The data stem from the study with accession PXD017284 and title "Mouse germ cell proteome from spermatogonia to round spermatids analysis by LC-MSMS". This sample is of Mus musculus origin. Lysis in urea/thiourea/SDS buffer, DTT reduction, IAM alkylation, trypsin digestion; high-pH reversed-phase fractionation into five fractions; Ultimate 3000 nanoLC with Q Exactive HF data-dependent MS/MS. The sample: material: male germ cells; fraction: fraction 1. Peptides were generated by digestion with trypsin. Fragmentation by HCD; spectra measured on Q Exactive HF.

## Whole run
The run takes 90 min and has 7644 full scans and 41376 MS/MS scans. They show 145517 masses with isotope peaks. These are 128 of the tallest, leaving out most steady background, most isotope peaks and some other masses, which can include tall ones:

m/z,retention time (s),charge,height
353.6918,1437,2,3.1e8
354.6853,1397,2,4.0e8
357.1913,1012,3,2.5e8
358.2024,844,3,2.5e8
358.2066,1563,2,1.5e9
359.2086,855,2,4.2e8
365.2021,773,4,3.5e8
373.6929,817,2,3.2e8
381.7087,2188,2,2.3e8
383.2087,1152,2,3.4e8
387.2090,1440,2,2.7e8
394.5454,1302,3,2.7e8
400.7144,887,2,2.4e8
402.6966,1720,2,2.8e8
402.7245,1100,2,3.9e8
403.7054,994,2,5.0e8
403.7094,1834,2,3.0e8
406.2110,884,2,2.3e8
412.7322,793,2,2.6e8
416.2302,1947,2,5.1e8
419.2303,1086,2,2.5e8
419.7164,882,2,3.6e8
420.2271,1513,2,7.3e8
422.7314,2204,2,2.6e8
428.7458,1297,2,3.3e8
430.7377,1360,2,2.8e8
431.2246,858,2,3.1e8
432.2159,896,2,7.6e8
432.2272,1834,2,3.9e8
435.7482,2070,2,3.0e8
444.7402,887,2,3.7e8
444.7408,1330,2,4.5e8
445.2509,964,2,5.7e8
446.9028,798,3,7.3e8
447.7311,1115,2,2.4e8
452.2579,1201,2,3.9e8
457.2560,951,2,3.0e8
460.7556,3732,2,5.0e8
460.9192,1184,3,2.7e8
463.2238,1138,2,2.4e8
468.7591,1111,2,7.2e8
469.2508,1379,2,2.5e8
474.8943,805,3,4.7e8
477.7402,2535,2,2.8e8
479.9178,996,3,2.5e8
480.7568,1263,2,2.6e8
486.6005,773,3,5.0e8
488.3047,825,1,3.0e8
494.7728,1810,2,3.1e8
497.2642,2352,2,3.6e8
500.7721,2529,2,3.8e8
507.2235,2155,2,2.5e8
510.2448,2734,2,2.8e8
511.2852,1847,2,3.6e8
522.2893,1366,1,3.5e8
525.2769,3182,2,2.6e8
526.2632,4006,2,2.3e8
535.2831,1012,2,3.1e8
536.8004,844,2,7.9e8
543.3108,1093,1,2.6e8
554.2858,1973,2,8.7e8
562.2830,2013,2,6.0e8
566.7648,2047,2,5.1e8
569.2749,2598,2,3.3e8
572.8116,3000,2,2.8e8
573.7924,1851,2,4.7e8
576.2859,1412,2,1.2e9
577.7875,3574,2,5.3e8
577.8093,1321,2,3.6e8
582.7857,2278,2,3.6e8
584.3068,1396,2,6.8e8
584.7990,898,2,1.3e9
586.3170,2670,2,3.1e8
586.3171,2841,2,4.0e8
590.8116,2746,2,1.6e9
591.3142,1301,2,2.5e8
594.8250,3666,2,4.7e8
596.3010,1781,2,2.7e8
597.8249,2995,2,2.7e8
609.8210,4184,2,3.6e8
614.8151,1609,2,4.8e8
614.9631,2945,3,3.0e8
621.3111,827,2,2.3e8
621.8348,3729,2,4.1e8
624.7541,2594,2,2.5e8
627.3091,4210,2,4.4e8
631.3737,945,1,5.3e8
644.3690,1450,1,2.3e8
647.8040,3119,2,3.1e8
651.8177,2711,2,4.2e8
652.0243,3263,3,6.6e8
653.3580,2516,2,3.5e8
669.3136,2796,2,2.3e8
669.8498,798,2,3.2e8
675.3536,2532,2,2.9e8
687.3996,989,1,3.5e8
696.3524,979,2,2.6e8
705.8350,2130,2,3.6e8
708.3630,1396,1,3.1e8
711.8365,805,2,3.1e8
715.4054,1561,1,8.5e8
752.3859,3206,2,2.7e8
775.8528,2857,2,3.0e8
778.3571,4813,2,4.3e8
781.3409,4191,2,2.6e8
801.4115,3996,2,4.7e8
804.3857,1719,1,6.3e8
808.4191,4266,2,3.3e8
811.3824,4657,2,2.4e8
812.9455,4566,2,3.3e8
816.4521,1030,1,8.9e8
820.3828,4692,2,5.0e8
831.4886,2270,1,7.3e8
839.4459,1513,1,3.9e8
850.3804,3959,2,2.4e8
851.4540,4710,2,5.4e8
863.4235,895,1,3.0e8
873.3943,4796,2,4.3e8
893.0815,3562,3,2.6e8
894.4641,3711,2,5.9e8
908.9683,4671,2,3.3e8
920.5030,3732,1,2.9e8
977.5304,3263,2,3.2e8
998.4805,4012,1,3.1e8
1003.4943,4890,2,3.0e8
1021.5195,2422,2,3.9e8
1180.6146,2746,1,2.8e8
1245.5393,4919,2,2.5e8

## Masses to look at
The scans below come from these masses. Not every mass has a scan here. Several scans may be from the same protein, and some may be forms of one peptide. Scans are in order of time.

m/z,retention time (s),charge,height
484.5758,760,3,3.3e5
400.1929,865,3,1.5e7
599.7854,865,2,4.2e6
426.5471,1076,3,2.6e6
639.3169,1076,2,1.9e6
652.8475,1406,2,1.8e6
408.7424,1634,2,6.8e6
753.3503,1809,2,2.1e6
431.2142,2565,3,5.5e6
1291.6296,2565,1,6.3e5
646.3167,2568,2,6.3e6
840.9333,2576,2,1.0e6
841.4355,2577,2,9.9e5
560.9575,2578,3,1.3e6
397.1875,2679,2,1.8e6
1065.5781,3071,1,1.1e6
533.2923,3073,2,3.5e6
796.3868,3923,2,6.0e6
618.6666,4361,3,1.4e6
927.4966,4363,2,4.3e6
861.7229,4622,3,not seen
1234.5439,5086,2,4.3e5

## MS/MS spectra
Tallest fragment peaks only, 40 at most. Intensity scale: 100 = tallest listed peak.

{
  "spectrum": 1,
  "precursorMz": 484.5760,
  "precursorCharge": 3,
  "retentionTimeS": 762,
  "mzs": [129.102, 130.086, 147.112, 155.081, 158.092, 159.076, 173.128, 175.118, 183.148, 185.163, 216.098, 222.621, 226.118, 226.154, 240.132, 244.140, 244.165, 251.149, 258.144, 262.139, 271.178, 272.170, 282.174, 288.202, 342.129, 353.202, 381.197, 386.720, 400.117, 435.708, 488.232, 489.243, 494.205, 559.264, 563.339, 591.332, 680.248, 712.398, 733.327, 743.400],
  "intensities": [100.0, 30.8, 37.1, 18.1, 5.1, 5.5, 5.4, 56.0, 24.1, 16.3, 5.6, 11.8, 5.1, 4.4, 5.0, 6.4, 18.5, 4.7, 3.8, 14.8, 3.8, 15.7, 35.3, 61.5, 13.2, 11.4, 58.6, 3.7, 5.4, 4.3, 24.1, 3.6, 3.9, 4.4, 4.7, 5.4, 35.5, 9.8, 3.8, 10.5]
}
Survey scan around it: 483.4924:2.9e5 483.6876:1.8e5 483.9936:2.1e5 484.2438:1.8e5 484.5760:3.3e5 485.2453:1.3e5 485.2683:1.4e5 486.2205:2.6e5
Fragment ions:
y(1) 147.11
y(2) 262.14
y(4) 488.23
y(5) 559.26
y(7) 733.33
b(2) 244.14
b(3) 381.20
b(5) 591.33
y(1)-H2O 129.10
y(1)-NH3 130.09
a(3) 353.20
a(5) 563.34
int PED 342.13
Best hit: RSHPIQSSAPEDK (confident, 99%)
Protein: Cell cycle checkpoint control protein RAD9B (Rad9b, Q6WBX7)

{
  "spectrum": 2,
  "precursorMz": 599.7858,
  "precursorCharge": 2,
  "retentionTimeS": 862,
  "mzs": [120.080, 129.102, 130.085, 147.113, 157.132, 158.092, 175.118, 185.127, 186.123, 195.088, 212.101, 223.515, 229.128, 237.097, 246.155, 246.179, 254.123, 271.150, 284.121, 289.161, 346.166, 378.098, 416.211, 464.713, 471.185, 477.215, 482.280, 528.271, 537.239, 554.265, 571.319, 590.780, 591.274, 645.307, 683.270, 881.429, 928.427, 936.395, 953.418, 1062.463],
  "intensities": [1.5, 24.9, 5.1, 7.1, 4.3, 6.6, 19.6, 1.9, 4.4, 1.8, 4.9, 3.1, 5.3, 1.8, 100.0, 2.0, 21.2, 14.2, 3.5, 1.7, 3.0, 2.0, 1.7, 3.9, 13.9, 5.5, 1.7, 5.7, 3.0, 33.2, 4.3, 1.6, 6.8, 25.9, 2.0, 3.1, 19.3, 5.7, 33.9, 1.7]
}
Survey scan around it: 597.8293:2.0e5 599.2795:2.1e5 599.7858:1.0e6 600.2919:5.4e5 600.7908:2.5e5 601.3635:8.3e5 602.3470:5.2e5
Fragment ions:
y(1) 175.12
y(2) 246.16
y(5) 645.31
y(8) 928.43
y(8)++ 464.71
b(2) 271.15
b(5) 554.27
b(6)++ 346.17
b(8) 953.42
b(8)++ 477.22
y(1)-NH3 158.09
y(2)-NH3 229.13
b(2)-NH3 254.12
b(5)-NH3 537.24
b(8)-NH3 936.40
precursor-H2O++ 590.78
precursor-NH3++ 591.27
int PAD 284.12
int PADHFD 683.27
imm(F) 120.08
Best hit: NRPADHFDAR (confident, 99%)
Protein: Acireductone dioxygenase (Adi1, Q99JT9)

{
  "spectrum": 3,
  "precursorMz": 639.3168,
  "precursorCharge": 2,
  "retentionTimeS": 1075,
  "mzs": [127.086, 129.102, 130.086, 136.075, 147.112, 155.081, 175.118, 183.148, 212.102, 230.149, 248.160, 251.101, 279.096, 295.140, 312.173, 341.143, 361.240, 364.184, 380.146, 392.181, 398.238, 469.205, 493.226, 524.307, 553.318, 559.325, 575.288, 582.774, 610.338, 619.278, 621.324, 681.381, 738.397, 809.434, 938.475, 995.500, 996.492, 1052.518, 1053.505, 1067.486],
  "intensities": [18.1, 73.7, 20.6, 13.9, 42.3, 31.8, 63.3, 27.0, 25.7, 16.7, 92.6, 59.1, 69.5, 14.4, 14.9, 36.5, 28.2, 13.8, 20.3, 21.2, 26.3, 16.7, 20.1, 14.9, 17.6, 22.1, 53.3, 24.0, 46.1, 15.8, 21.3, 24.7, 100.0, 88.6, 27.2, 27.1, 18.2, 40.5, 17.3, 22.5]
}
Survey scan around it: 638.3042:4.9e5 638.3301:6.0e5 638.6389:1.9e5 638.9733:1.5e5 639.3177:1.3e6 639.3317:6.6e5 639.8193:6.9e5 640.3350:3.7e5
Fragment ions:
y(1) 175.12
y(2) 312.17
y(5) 553.32
y(6) 610.34
y(7) 681.38
y(8) 738.40
y(9) 809.43
y(10) 938.48
y(11) 995.50
y(12) 1052.52
y(13)++ 575.29
b(6) 469.21
int GPG 212.10
int PGGE 341.14
Best hit: AGPGGEAGAGGALHR (confident, 99%)
Protein: Zinc finger protein 219 (Znf219, Q6IQX8)

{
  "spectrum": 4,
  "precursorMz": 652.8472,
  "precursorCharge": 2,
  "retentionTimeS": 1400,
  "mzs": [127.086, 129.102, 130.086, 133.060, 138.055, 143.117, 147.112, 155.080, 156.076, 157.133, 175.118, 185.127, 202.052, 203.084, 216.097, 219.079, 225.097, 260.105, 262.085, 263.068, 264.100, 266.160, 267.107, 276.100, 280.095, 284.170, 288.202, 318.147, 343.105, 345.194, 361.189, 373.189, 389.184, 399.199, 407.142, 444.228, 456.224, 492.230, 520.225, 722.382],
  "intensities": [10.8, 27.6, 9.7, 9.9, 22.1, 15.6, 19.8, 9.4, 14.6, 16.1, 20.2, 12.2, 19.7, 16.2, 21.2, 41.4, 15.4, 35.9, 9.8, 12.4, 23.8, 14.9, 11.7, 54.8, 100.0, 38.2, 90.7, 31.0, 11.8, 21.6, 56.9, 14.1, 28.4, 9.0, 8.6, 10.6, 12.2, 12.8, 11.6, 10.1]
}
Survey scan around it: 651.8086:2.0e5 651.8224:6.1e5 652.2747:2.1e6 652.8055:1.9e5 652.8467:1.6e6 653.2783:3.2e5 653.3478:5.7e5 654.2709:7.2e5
Fragment ions:
y(1) 147.11
y(2) 284.17
y(3) 399.20
b(2) 185.13
b(7) 722.38
y(1)-H2O 129.10
y(1)-NH3 130.09
y(2)-H2O 266.16
a(2) 157.13
Best hit: ALEHSALAIN(deam)HK (likely, 80%)
Protein: CTP synthase 1 (Ctps1, P70698) (or a close relative), if the peptide is right

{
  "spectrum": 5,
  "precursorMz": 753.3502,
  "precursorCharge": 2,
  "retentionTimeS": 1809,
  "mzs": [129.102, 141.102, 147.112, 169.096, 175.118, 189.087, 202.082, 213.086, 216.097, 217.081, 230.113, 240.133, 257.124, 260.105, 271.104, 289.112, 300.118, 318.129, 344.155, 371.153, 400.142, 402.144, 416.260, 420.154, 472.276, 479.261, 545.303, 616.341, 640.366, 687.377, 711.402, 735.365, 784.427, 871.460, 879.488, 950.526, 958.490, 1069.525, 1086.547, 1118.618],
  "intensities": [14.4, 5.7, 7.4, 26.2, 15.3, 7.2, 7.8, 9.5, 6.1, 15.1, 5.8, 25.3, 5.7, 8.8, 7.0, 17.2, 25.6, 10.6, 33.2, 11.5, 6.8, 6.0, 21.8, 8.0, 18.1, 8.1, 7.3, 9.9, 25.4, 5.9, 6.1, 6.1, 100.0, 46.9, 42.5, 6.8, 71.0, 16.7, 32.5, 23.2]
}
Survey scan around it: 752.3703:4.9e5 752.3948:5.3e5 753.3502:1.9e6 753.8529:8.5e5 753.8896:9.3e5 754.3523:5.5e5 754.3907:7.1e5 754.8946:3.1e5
Fragment ions:
y(1) 175.12
y(4) 416.26
y(5) 545.30
y(6) 616.34
y(7) 687.38
y(8) 784.43
y(9) 871.46
y(10) 958.49
y(11) 1086.55
b(4) 289.11
b(5) 420.15
y(11)-NH3 1069.53
b(4)-H2O 271.10
b(5)-H2O 402.14
int PA-CO 141.10
int PA 169.10
int SGG 202.08
int QS 216.10
int PAA 240.13
int MQ 260.11
Best hit: SSGGMQSSPAAEGLAR (confident, 99%)
Protein: Zinc finger protein 219 (Znf219, Q6IQX8)

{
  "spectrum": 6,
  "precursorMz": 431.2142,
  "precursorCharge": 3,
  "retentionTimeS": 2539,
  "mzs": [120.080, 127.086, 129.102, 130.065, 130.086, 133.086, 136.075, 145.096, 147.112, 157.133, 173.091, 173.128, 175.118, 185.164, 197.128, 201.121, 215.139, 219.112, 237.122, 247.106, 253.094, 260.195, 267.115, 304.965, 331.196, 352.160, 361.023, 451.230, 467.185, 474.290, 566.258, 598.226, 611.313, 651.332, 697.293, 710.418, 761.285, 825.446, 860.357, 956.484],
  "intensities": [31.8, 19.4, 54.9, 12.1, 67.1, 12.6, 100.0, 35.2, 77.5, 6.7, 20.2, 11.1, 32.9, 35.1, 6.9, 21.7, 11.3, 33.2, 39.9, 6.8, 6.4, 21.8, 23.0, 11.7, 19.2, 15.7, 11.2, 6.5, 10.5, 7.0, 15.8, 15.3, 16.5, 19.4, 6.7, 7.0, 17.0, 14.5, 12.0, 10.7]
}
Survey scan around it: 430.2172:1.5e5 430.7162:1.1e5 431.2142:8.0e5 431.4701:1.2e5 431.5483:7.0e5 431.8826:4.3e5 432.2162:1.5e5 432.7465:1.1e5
Fragment ions:
y(1) 147.11
y(2) 260.20
y(4) 474.29
y(6) 710.42
y(7) 825.45
y(8) 956.48
b(2) 173.09
b(8)++ 467.19
y(1)-H2O 129.10
y(1)-NH3 130.09
a(2) 145.10
int DH 253.09
int DHV 352.16
int HVDV 451.23
imm(Y) 136.08
Best hit: ATYMDHVDVIK (confident, 99%)
Protein: Outer kinetochore KNL1 complex subunit ZWINT (Zwint, Q9CQU5)

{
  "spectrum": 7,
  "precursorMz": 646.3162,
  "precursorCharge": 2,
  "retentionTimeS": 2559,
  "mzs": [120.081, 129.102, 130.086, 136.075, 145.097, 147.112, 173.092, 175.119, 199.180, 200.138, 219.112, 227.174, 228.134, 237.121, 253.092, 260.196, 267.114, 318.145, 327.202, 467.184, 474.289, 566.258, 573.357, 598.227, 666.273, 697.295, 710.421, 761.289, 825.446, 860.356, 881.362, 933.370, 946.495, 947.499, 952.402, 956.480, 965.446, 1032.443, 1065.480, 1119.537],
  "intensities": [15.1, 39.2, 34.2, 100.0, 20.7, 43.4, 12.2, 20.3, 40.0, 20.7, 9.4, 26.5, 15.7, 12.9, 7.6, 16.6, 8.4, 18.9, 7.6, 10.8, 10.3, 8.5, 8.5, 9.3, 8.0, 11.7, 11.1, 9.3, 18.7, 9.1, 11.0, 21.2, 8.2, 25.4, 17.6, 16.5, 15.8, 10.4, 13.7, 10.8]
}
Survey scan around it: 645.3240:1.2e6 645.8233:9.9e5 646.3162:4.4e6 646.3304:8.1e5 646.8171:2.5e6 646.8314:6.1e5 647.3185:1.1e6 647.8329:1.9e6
Same neutral mass as scan 6, in a different charge state and at about the same time. Recurring here: scan 6's b(2), b(8)++, y(1), y(2), y(4), y(6), y(7) and y(8).
Fragment ions:
y(1) 147.11
y(2) 260.20
y(4) 474.29
y(5) 573.36
y(6) 710.42
y(7) 825.45
y(8) 956.48
y(9) 1119.54
b(2) 173.09
b(8) 933.37
b(8)++ 467.18
b(9) 1032.44
y(1)-H2O 129.10
y(1)-NH3 130.09
b(3)-H2O 318.15
a(2) 145.10
int DH 253.09
imm(Y) 136.08
Best hit: ATYMDHVDVIK (confident, 99%)
Protein: Outer kinetochore KNL1 complex subunit ZWINT (Zwint, Q9CQU5)
Probable second peptide in the scan: ILIANTGMDTDK, charge 2, m/z 646.33; its peaks: b(2) 227.17, y(6) 666.27, y(8) 881.36, y(9) 952.40, y(10) 1065.48

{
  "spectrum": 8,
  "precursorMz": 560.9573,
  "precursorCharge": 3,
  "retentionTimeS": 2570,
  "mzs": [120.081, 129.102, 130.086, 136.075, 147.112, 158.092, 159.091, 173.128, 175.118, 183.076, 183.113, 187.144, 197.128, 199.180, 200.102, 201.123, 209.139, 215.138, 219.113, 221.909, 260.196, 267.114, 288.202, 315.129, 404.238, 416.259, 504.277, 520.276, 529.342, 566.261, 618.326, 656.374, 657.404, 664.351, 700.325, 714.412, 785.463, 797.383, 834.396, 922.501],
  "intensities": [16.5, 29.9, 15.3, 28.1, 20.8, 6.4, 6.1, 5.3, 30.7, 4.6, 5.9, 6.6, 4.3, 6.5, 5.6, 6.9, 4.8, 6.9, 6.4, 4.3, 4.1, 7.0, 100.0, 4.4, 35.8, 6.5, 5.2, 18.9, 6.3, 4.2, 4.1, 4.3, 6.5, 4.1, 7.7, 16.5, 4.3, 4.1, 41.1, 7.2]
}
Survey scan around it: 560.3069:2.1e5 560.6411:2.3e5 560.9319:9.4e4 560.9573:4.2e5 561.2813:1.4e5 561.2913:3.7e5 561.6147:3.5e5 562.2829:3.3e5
Fragment ions:
y(1) 175.12
y(3) 416.26
y(4) 529.34
y(5) 657.40
y(6) 785.46
y(1)-NH3 158.09
Best hit: SGEEHDKLQQLLQR (probable, 90%)
Protein: rRNA biogenesis protein RRP36 (Rrp36, A0A3B2WB30)

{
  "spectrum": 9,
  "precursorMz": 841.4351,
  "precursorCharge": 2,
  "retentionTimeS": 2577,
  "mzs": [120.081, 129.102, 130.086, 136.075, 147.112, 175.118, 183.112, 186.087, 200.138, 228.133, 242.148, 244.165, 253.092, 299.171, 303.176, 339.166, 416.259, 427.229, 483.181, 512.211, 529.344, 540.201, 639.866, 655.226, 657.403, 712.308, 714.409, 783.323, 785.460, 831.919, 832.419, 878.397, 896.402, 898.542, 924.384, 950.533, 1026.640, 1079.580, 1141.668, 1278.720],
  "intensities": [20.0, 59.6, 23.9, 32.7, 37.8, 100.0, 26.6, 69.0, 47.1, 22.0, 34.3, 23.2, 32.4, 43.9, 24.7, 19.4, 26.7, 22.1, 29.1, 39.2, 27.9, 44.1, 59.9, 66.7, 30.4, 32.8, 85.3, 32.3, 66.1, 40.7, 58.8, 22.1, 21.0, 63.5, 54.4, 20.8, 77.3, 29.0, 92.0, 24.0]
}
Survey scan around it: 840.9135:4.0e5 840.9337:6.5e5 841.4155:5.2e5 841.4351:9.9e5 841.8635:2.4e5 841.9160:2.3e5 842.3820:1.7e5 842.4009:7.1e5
Fragment ions:
y(1) 175.12
y(2) 303.18
y(3) 416.26
y(4) 529.34
y(5) 657.40
y(6) 785.46
y(7) 898.54
y(8) 1026.64
y(9) 1141.67
y(10) 1278.72
y(10)++ 639.87
b(5) 540.20
b(6) 655.23
b(7) 783.32
b(8) 896.40
b(8)-H2O 878.40
a(5) 512.21
precursor-H2O++ 831.92
precursor-NH3++ 832.42
int LQ 242.15
int HD 253.09
Best hit: SGEEHDKLQQLLQR as its M+1 isotope (confident, 99%)
Protein: rRNA biogenesis protein RRP36 (Rrp36, A0A3B2WB30)

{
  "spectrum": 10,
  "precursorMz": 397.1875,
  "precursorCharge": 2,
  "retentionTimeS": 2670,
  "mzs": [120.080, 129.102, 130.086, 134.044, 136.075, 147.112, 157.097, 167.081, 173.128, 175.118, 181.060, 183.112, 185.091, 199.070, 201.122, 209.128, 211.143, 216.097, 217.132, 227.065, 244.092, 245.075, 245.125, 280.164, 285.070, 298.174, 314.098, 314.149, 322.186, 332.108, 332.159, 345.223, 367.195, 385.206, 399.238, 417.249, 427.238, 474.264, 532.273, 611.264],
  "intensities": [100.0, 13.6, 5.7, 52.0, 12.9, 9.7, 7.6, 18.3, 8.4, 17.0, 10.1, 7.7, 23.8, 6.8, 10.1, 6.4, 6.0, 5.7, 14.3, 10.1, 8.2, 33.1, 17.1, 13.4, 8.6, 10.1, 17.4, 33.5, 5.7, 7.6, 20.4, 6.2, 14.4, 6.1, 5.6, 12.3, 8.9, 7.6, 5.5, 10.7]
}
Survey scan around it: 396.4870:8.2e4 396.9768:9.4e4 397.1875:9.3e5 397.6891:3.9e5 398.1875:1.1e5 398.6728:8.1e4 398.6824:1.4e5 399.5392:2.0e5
Fragment ions:
y(1) 134.04
b(2) 245.13
b(3) 332.16
b(5) 532.27
y(2)-H2O 244.09
y(2)-NH3 245.08
y(3)-NH3 332.11
b(3)-H2O 314.15
b(4)-H2O 427.24
a(2) 217.13
int PS-CO 157.10
int PS-H2O 167.08
int SI-CO 173.13
int SI-H2O 183.11
int PS 185.09
int SI 201.12
int SQ 216.10
int PSI-H2O 280.16
int PSI 298.17
int PSIS 385.21
imm(F) 120.08
Best hit: FPSISQD (likely, 70%); or FPSLSQD (unlikely, 20%)
Leucine and isoleucine cannot be told apart here.
Protein: CTP synthase 1 (Ctps1, P70698) (or a close relative)

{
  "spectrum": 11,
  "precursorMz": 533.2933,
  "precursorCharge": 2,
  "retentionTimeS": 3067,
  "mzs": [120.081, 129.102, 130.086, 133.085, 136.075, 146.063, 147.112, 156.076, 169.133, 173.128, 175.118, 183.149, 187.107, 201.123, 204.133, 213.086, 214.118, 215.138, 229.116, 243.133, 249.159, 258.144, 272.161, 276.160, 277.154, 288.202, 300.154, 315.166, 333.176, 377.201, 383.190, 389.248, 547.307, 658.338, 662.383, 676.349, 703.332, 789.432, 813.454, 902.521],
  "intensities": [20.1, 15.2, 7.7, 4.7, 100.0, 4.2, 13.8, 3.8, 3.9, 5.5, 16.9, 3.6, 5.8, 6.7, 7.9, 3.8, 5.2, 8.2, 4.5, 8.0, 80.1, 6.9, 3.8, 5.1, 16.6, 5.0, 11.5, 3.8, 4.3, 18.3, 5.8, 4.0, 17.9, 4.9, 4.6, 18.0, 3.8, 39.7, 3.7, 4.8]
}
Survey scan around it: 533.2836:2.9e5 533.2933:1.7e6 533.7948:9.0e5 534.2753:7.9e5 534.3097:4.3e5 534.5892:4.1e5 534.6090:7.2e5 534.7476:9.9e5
Fragment ions:
y(1) 147.11
y(3) 377.20
y(5) 547.31
y(6) 676.35
y(7) 789.43
y(8) 902.52
b(2) 277.15
y(1)-H2O 129.10
y(1)-NH3 130.09
y(2)-H2O 258.14
y(6)-H2O 658.34
a(2) 249.16
int LT 215.14
int IE 243.13
int GLT 272.16
int IEG 300.15
imm(Y) 136.08
Best hit: YIIEGLTEK (confident, 99%)
Protein: Integrator complex subunit 10 (Ints10, Q8K2A7)

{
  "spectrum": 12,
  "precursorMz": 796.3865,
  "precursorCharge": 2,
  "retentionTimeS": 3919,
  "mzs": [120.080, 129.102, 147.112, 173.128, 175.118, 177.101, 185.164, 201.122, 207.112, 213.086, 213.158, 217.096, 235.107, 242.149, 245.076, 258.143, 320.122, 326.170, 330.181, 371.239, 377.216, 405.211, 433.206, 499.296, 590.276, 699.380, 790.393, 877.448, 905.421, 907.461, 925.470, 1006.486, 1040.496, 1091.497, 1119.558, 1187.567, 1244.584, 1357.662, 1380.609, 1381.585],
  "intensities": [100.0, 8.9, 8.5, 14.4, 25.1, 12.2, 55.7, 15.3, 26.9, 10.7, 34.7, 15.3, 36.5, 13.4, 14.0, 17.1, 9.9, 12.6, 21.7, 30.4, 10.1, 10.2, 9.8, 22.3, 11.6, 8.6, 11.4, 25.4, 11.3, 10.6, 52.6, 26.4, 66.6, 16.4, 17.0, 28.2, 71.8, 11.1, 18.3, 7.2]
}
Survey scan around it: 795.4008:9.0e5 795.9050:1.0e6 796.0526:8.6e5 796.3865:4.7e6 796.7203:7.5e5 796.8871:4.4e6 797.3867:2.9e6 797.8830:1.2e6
Fragment ions:
y(1) 175.12
y(3) 371.24
y(4) 499.30
y(6) 699.38
y(8) 925.47
y(9) 1040.50
y(10) 1187.57
y(11) 1244.58
y(12) 1357.66
b(2) 235.11
b(4) 405.21
y(8)-H2O 907.46
b(2)-H2O 217.10
b(3)-H2O 330.18
a(2) 207.11
a(4) 377.22
int SL-CO 173.13
int SL 201.12
int DE 245.08
int SLG 258.14
int GFD 320.12
int LGFD 433.21
imm(F) 120.08
Best hit: FSLGFDEPAEQPVR (confident, 99%)
Protein: Jupiter microtubule associated homolog 1 (Jpt1, P97825)

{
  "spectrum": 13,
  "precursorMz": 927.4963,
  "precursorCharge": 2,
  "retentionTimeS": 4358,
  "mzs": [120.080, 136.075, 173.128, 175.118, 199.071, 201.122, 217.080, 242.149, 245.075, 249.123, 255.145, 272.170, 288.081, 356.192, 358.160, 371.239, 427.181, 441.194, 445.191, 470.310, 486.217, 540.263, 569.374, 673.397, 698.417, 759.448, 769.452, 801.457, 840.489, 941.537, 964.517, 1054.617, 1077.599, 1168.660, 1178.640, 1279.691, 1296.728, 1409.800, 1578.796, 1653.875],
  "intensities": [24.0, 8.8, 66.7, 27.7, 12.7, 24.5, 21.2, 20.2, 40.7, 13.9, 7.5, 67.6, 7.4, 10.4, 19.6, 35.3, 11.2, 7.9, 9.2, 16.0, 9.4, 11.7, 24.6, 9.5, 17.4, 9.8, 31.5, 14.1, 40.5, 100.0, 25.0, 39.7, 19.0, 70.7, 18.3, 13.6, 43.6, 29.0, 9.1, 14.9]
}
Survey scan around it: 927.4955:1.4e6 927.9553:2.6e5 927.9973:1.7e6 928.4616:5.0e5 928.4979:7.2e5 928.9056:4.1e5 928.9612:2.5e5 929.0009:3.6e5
Fragment ions:
y(1) 175.12
y(2) 272.17
y(3) 371.24
y(4) 470.31
y(5) 569.37
y(6) 698.42
y(7) 769.45
y(8) 840.49
y(9) 941.54
y(10) 1054.62
y(11) 1168.66
y(12) 1296.73
y(13) 1409.80
y(15) 1653.88
b(2) 201.12
b(4) 445.19
y(2)-NH3 255.15
y(12)-NH3 1279.69
b(4)-H2O 427.18
b(5)-H2O 540.26
a(2) 173.13
int N(deam)E-CO 217.08
int LQ 242.15
int N(deam)E 245.08
int LQN 356.19
int N(deam)EL 358.16
int N(deam)ELQ 486.22
Best hit: TVN(deam)ELQNLTAAEVVVPR (confident, 98%)
Protein: Insulin-like growth factor 2 mRNA-binding protein 1 (Igf2bp1, O88477)

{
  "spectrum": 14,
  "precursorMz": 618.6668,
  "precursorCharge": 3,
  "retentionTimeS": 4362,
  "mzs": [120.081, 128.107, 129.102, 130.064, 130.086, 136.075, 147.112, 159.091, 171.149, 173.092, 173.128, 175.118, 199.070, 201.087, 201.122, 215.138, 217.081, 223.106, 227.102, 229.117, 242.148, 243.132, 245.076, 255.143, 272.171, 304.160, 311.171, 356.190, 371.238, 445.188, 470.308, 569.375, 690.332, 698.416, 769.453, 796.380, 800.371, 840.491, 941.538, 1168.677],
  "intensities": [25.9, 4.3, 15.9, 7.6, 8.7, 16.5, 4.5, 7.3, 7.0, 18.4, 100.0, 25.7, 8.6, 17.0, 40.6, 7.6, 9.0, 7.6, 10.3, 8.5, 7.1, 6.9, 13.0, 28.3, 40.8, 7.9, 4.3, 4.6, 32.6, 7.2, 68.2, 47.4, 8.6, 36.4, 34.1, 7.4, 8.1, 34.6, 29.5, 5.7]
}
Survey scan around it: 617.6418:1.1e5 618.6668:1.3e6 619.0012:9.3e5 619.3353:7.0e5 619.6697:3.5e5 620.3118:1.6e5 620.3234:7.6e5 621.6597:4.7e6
Same neutral mass as scan 13, in a different charge state and at about the same time. The peaks in common include scan 13's y(2), y(3), y(4), y(5), y(6), y(7), y(8) and y(9).
Fragment ions:
y(1) 175.12
y(2) 272.17
y(3) 371.24
y(4) 470.31
y(5) 569.38
y(6) 698.42
y(7) 769.45
y(8) 840.49
y(9) 941.54
b(2) 201.12
b(4) 445.19
b(7) 800.37
y(2)-NH3 255.14
a(2) 173.13
int TA 173.09
int AE 201.09
int LT 215.14
int N(deam)E-CO 217.08
int EV 229.12
int LQ 242.15
int EL 243.13
int N(deam)E 245.08
int LQN 356.19
Best hit: TVN(deam)ELQNLTAAEVVVPR (probable, 90%); or TVNELQN(deam)LTAAEVVVPR (unlikely, 5%)
The doubt is over which residue is modified.
Protein: Insulin-like growth factor 2 mRNA-binding protein 1 (Igf2bp1, O88477)

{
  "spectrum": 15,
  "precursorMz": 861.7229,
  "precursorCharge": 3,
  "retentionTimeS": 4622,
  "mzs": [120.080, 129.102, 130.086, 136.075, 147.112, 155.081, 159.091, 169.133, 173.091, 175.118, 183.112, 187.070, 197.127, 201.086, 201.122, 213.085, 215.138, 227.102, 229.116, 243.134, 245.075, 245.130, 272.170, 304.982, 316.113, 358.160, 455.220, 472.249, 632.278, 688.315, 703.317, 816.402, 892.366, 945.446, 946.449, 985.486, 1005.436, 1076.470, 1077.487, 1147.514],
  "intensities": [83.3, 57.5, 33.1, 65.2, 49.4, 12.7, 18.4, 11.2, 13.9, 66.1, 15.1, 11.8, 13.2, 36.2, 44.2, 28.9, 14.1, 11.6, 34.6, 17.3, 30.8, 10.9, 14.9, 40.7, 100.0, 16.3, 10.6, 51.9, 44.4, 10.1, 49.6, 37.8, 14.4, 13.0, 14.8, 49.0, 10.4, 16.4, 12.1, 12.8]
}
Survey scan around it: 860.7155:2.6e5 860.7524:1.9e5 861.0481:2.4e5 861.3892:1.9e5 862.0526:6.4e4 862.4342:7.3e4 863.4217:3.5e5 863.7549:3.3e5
Fragment ions:
y(1) 175.12
y(4) 472.25
y(5) 632.28
y(6) 703.32
y(7) 816.40
y(8) 945.45
y(9) 1076.47
y(10) 1147.51
b(2) 201.09
b(3) 316.11
y(4)-NH3 455.22
a(2) 173.09
int PG 155.08
int DL-CO 201.12
int EL-CO 215.14
int DL 229.12
int EL 243.13
int ED 245.08
int EDL 358.16
imm(F) 120.08
imm(Y) 136.08
y(8) 13C 946.45
Best hit: AEDLPGPAFENYEAMELAC(cam)PAER as its M+3 isotope (probable, 85%)
Protein: Kelch domain-containing protein 2 (Klhdc2, Q4G5Y1)

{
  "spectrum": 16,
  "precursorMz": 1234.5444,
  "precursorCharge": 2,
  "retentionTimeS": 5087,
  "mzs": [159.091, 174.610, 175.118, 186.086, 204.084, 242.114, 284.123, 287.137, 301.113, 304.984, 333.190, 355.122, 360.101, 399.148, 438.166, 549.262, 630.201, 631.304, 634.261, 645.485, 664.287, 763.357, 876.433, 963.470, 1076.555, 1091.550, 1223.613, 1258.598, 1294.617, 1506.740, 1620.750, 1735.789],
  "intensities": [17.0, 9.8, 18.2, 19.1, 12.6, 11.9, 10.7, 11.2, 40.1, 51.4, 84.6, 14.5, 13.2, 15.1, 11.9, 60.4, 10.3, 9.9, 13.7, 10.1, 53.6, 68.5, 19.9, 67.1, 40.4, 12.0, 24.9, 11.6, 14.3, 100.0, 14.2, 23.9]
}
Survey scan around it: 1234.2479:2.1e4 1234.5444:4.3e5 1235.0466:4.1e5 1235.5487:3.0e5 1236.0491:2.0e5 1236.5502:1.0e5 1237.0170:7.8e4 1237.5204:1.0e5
Fragment ions:
y(2) 333.19
y(4) 549.26
y(5) 664.29
y(6) 763.36
y(7) 876.43
y(8) 963.47
y(9) 1076.56
y(10) 1223.61
y(13) 1506.74
y(15) 1735.79
b(2) 186.09
b(3) 301.11
b(4)-NH3 355.12
int PDA 284.12
int PDAFLS 631.30
imm(W) 159.09
Best hit: GQDATEMDNPDAFLSIVDTDWK (confident, 99%)
Protein: Isoform 3 of Protein NDRG4 (Ndrg4, Q8BTG7-3) (or a close relative)

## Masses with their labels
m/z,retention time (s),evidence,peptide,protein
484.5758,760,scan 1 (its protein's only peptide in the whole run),RSHPIQSSAPEDK,Rad9b (rests on one peptide)
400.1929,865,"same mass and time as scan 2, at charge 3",NRPADHFDAR,Adi1
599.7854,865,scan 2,NRPADHFDAR,Adi1
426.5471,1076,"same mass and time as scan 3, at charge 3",AGPGGEAGAGGALHR,Znf219
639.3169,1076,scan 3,AGPGGEAGAGGALHR,Znf219
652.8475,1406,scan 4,ALEHSALAIN(deam)HK (uncertain),"Ctps1 (or a close relative), if the peptide is right"
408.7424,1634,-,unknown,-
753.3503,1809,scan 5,SSGGMQSSPAAEGLAR,Znf219
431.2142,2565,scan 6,ATYMDHVDVIK,Zwint
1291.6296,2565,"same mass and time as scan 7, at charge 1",ATYMDHVDVIK,Zwint
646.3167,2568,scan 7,ATYMDHVDVIK,Zwint
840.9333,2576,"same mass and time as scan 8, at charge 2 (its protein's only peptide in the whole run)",SGEEHDKLQQLLQR,Rrp36 (rests on one peptide)
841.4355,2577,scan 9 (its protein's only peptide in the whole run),SGEEHDKLQQLLQR as its M+1 isotope,Rrp36 (rests on one peptide)
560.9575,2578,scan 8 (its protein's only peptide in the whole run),SGEEHDKLQQLLQR,Rrp36 (rests on one peptide)
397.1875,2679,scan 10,FPSISQD (I or L uncertain),Ctps1 (or a close relative)
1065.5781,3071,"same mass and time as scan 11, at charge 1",YIIEGLTEK,Ints10
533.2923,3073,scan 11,YIIEGLTEK,Ints10
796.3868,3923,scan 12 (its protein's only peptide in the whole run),FSLGFDEPAEQPVR,Jpt1 (rests on one peptide)
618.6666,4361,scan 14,TVN(deam)ELQNLTAAEVVVPR (site uncertain),Igf2bp1
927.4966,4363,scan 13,TVN(deam)ELQNLTAAEVVVPR,Igf2bp1
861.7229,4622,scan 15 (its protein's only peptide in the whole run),AEDLPGPAFENYEAMELAC(cam)PAER as its M+3 isotope,Klhdc2 (rests on one peptide)
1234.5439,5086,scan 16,GQDATEMDNPDAFLSIVDTDWK,Ndrg4 (or a close relative)

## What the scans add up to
- Scans 3 and 5: 2 peptides of Zinc finger protein 219 (Znf219, Q6IQX8). These scans cover residues 143-158 and 637-651 of its 726 residues.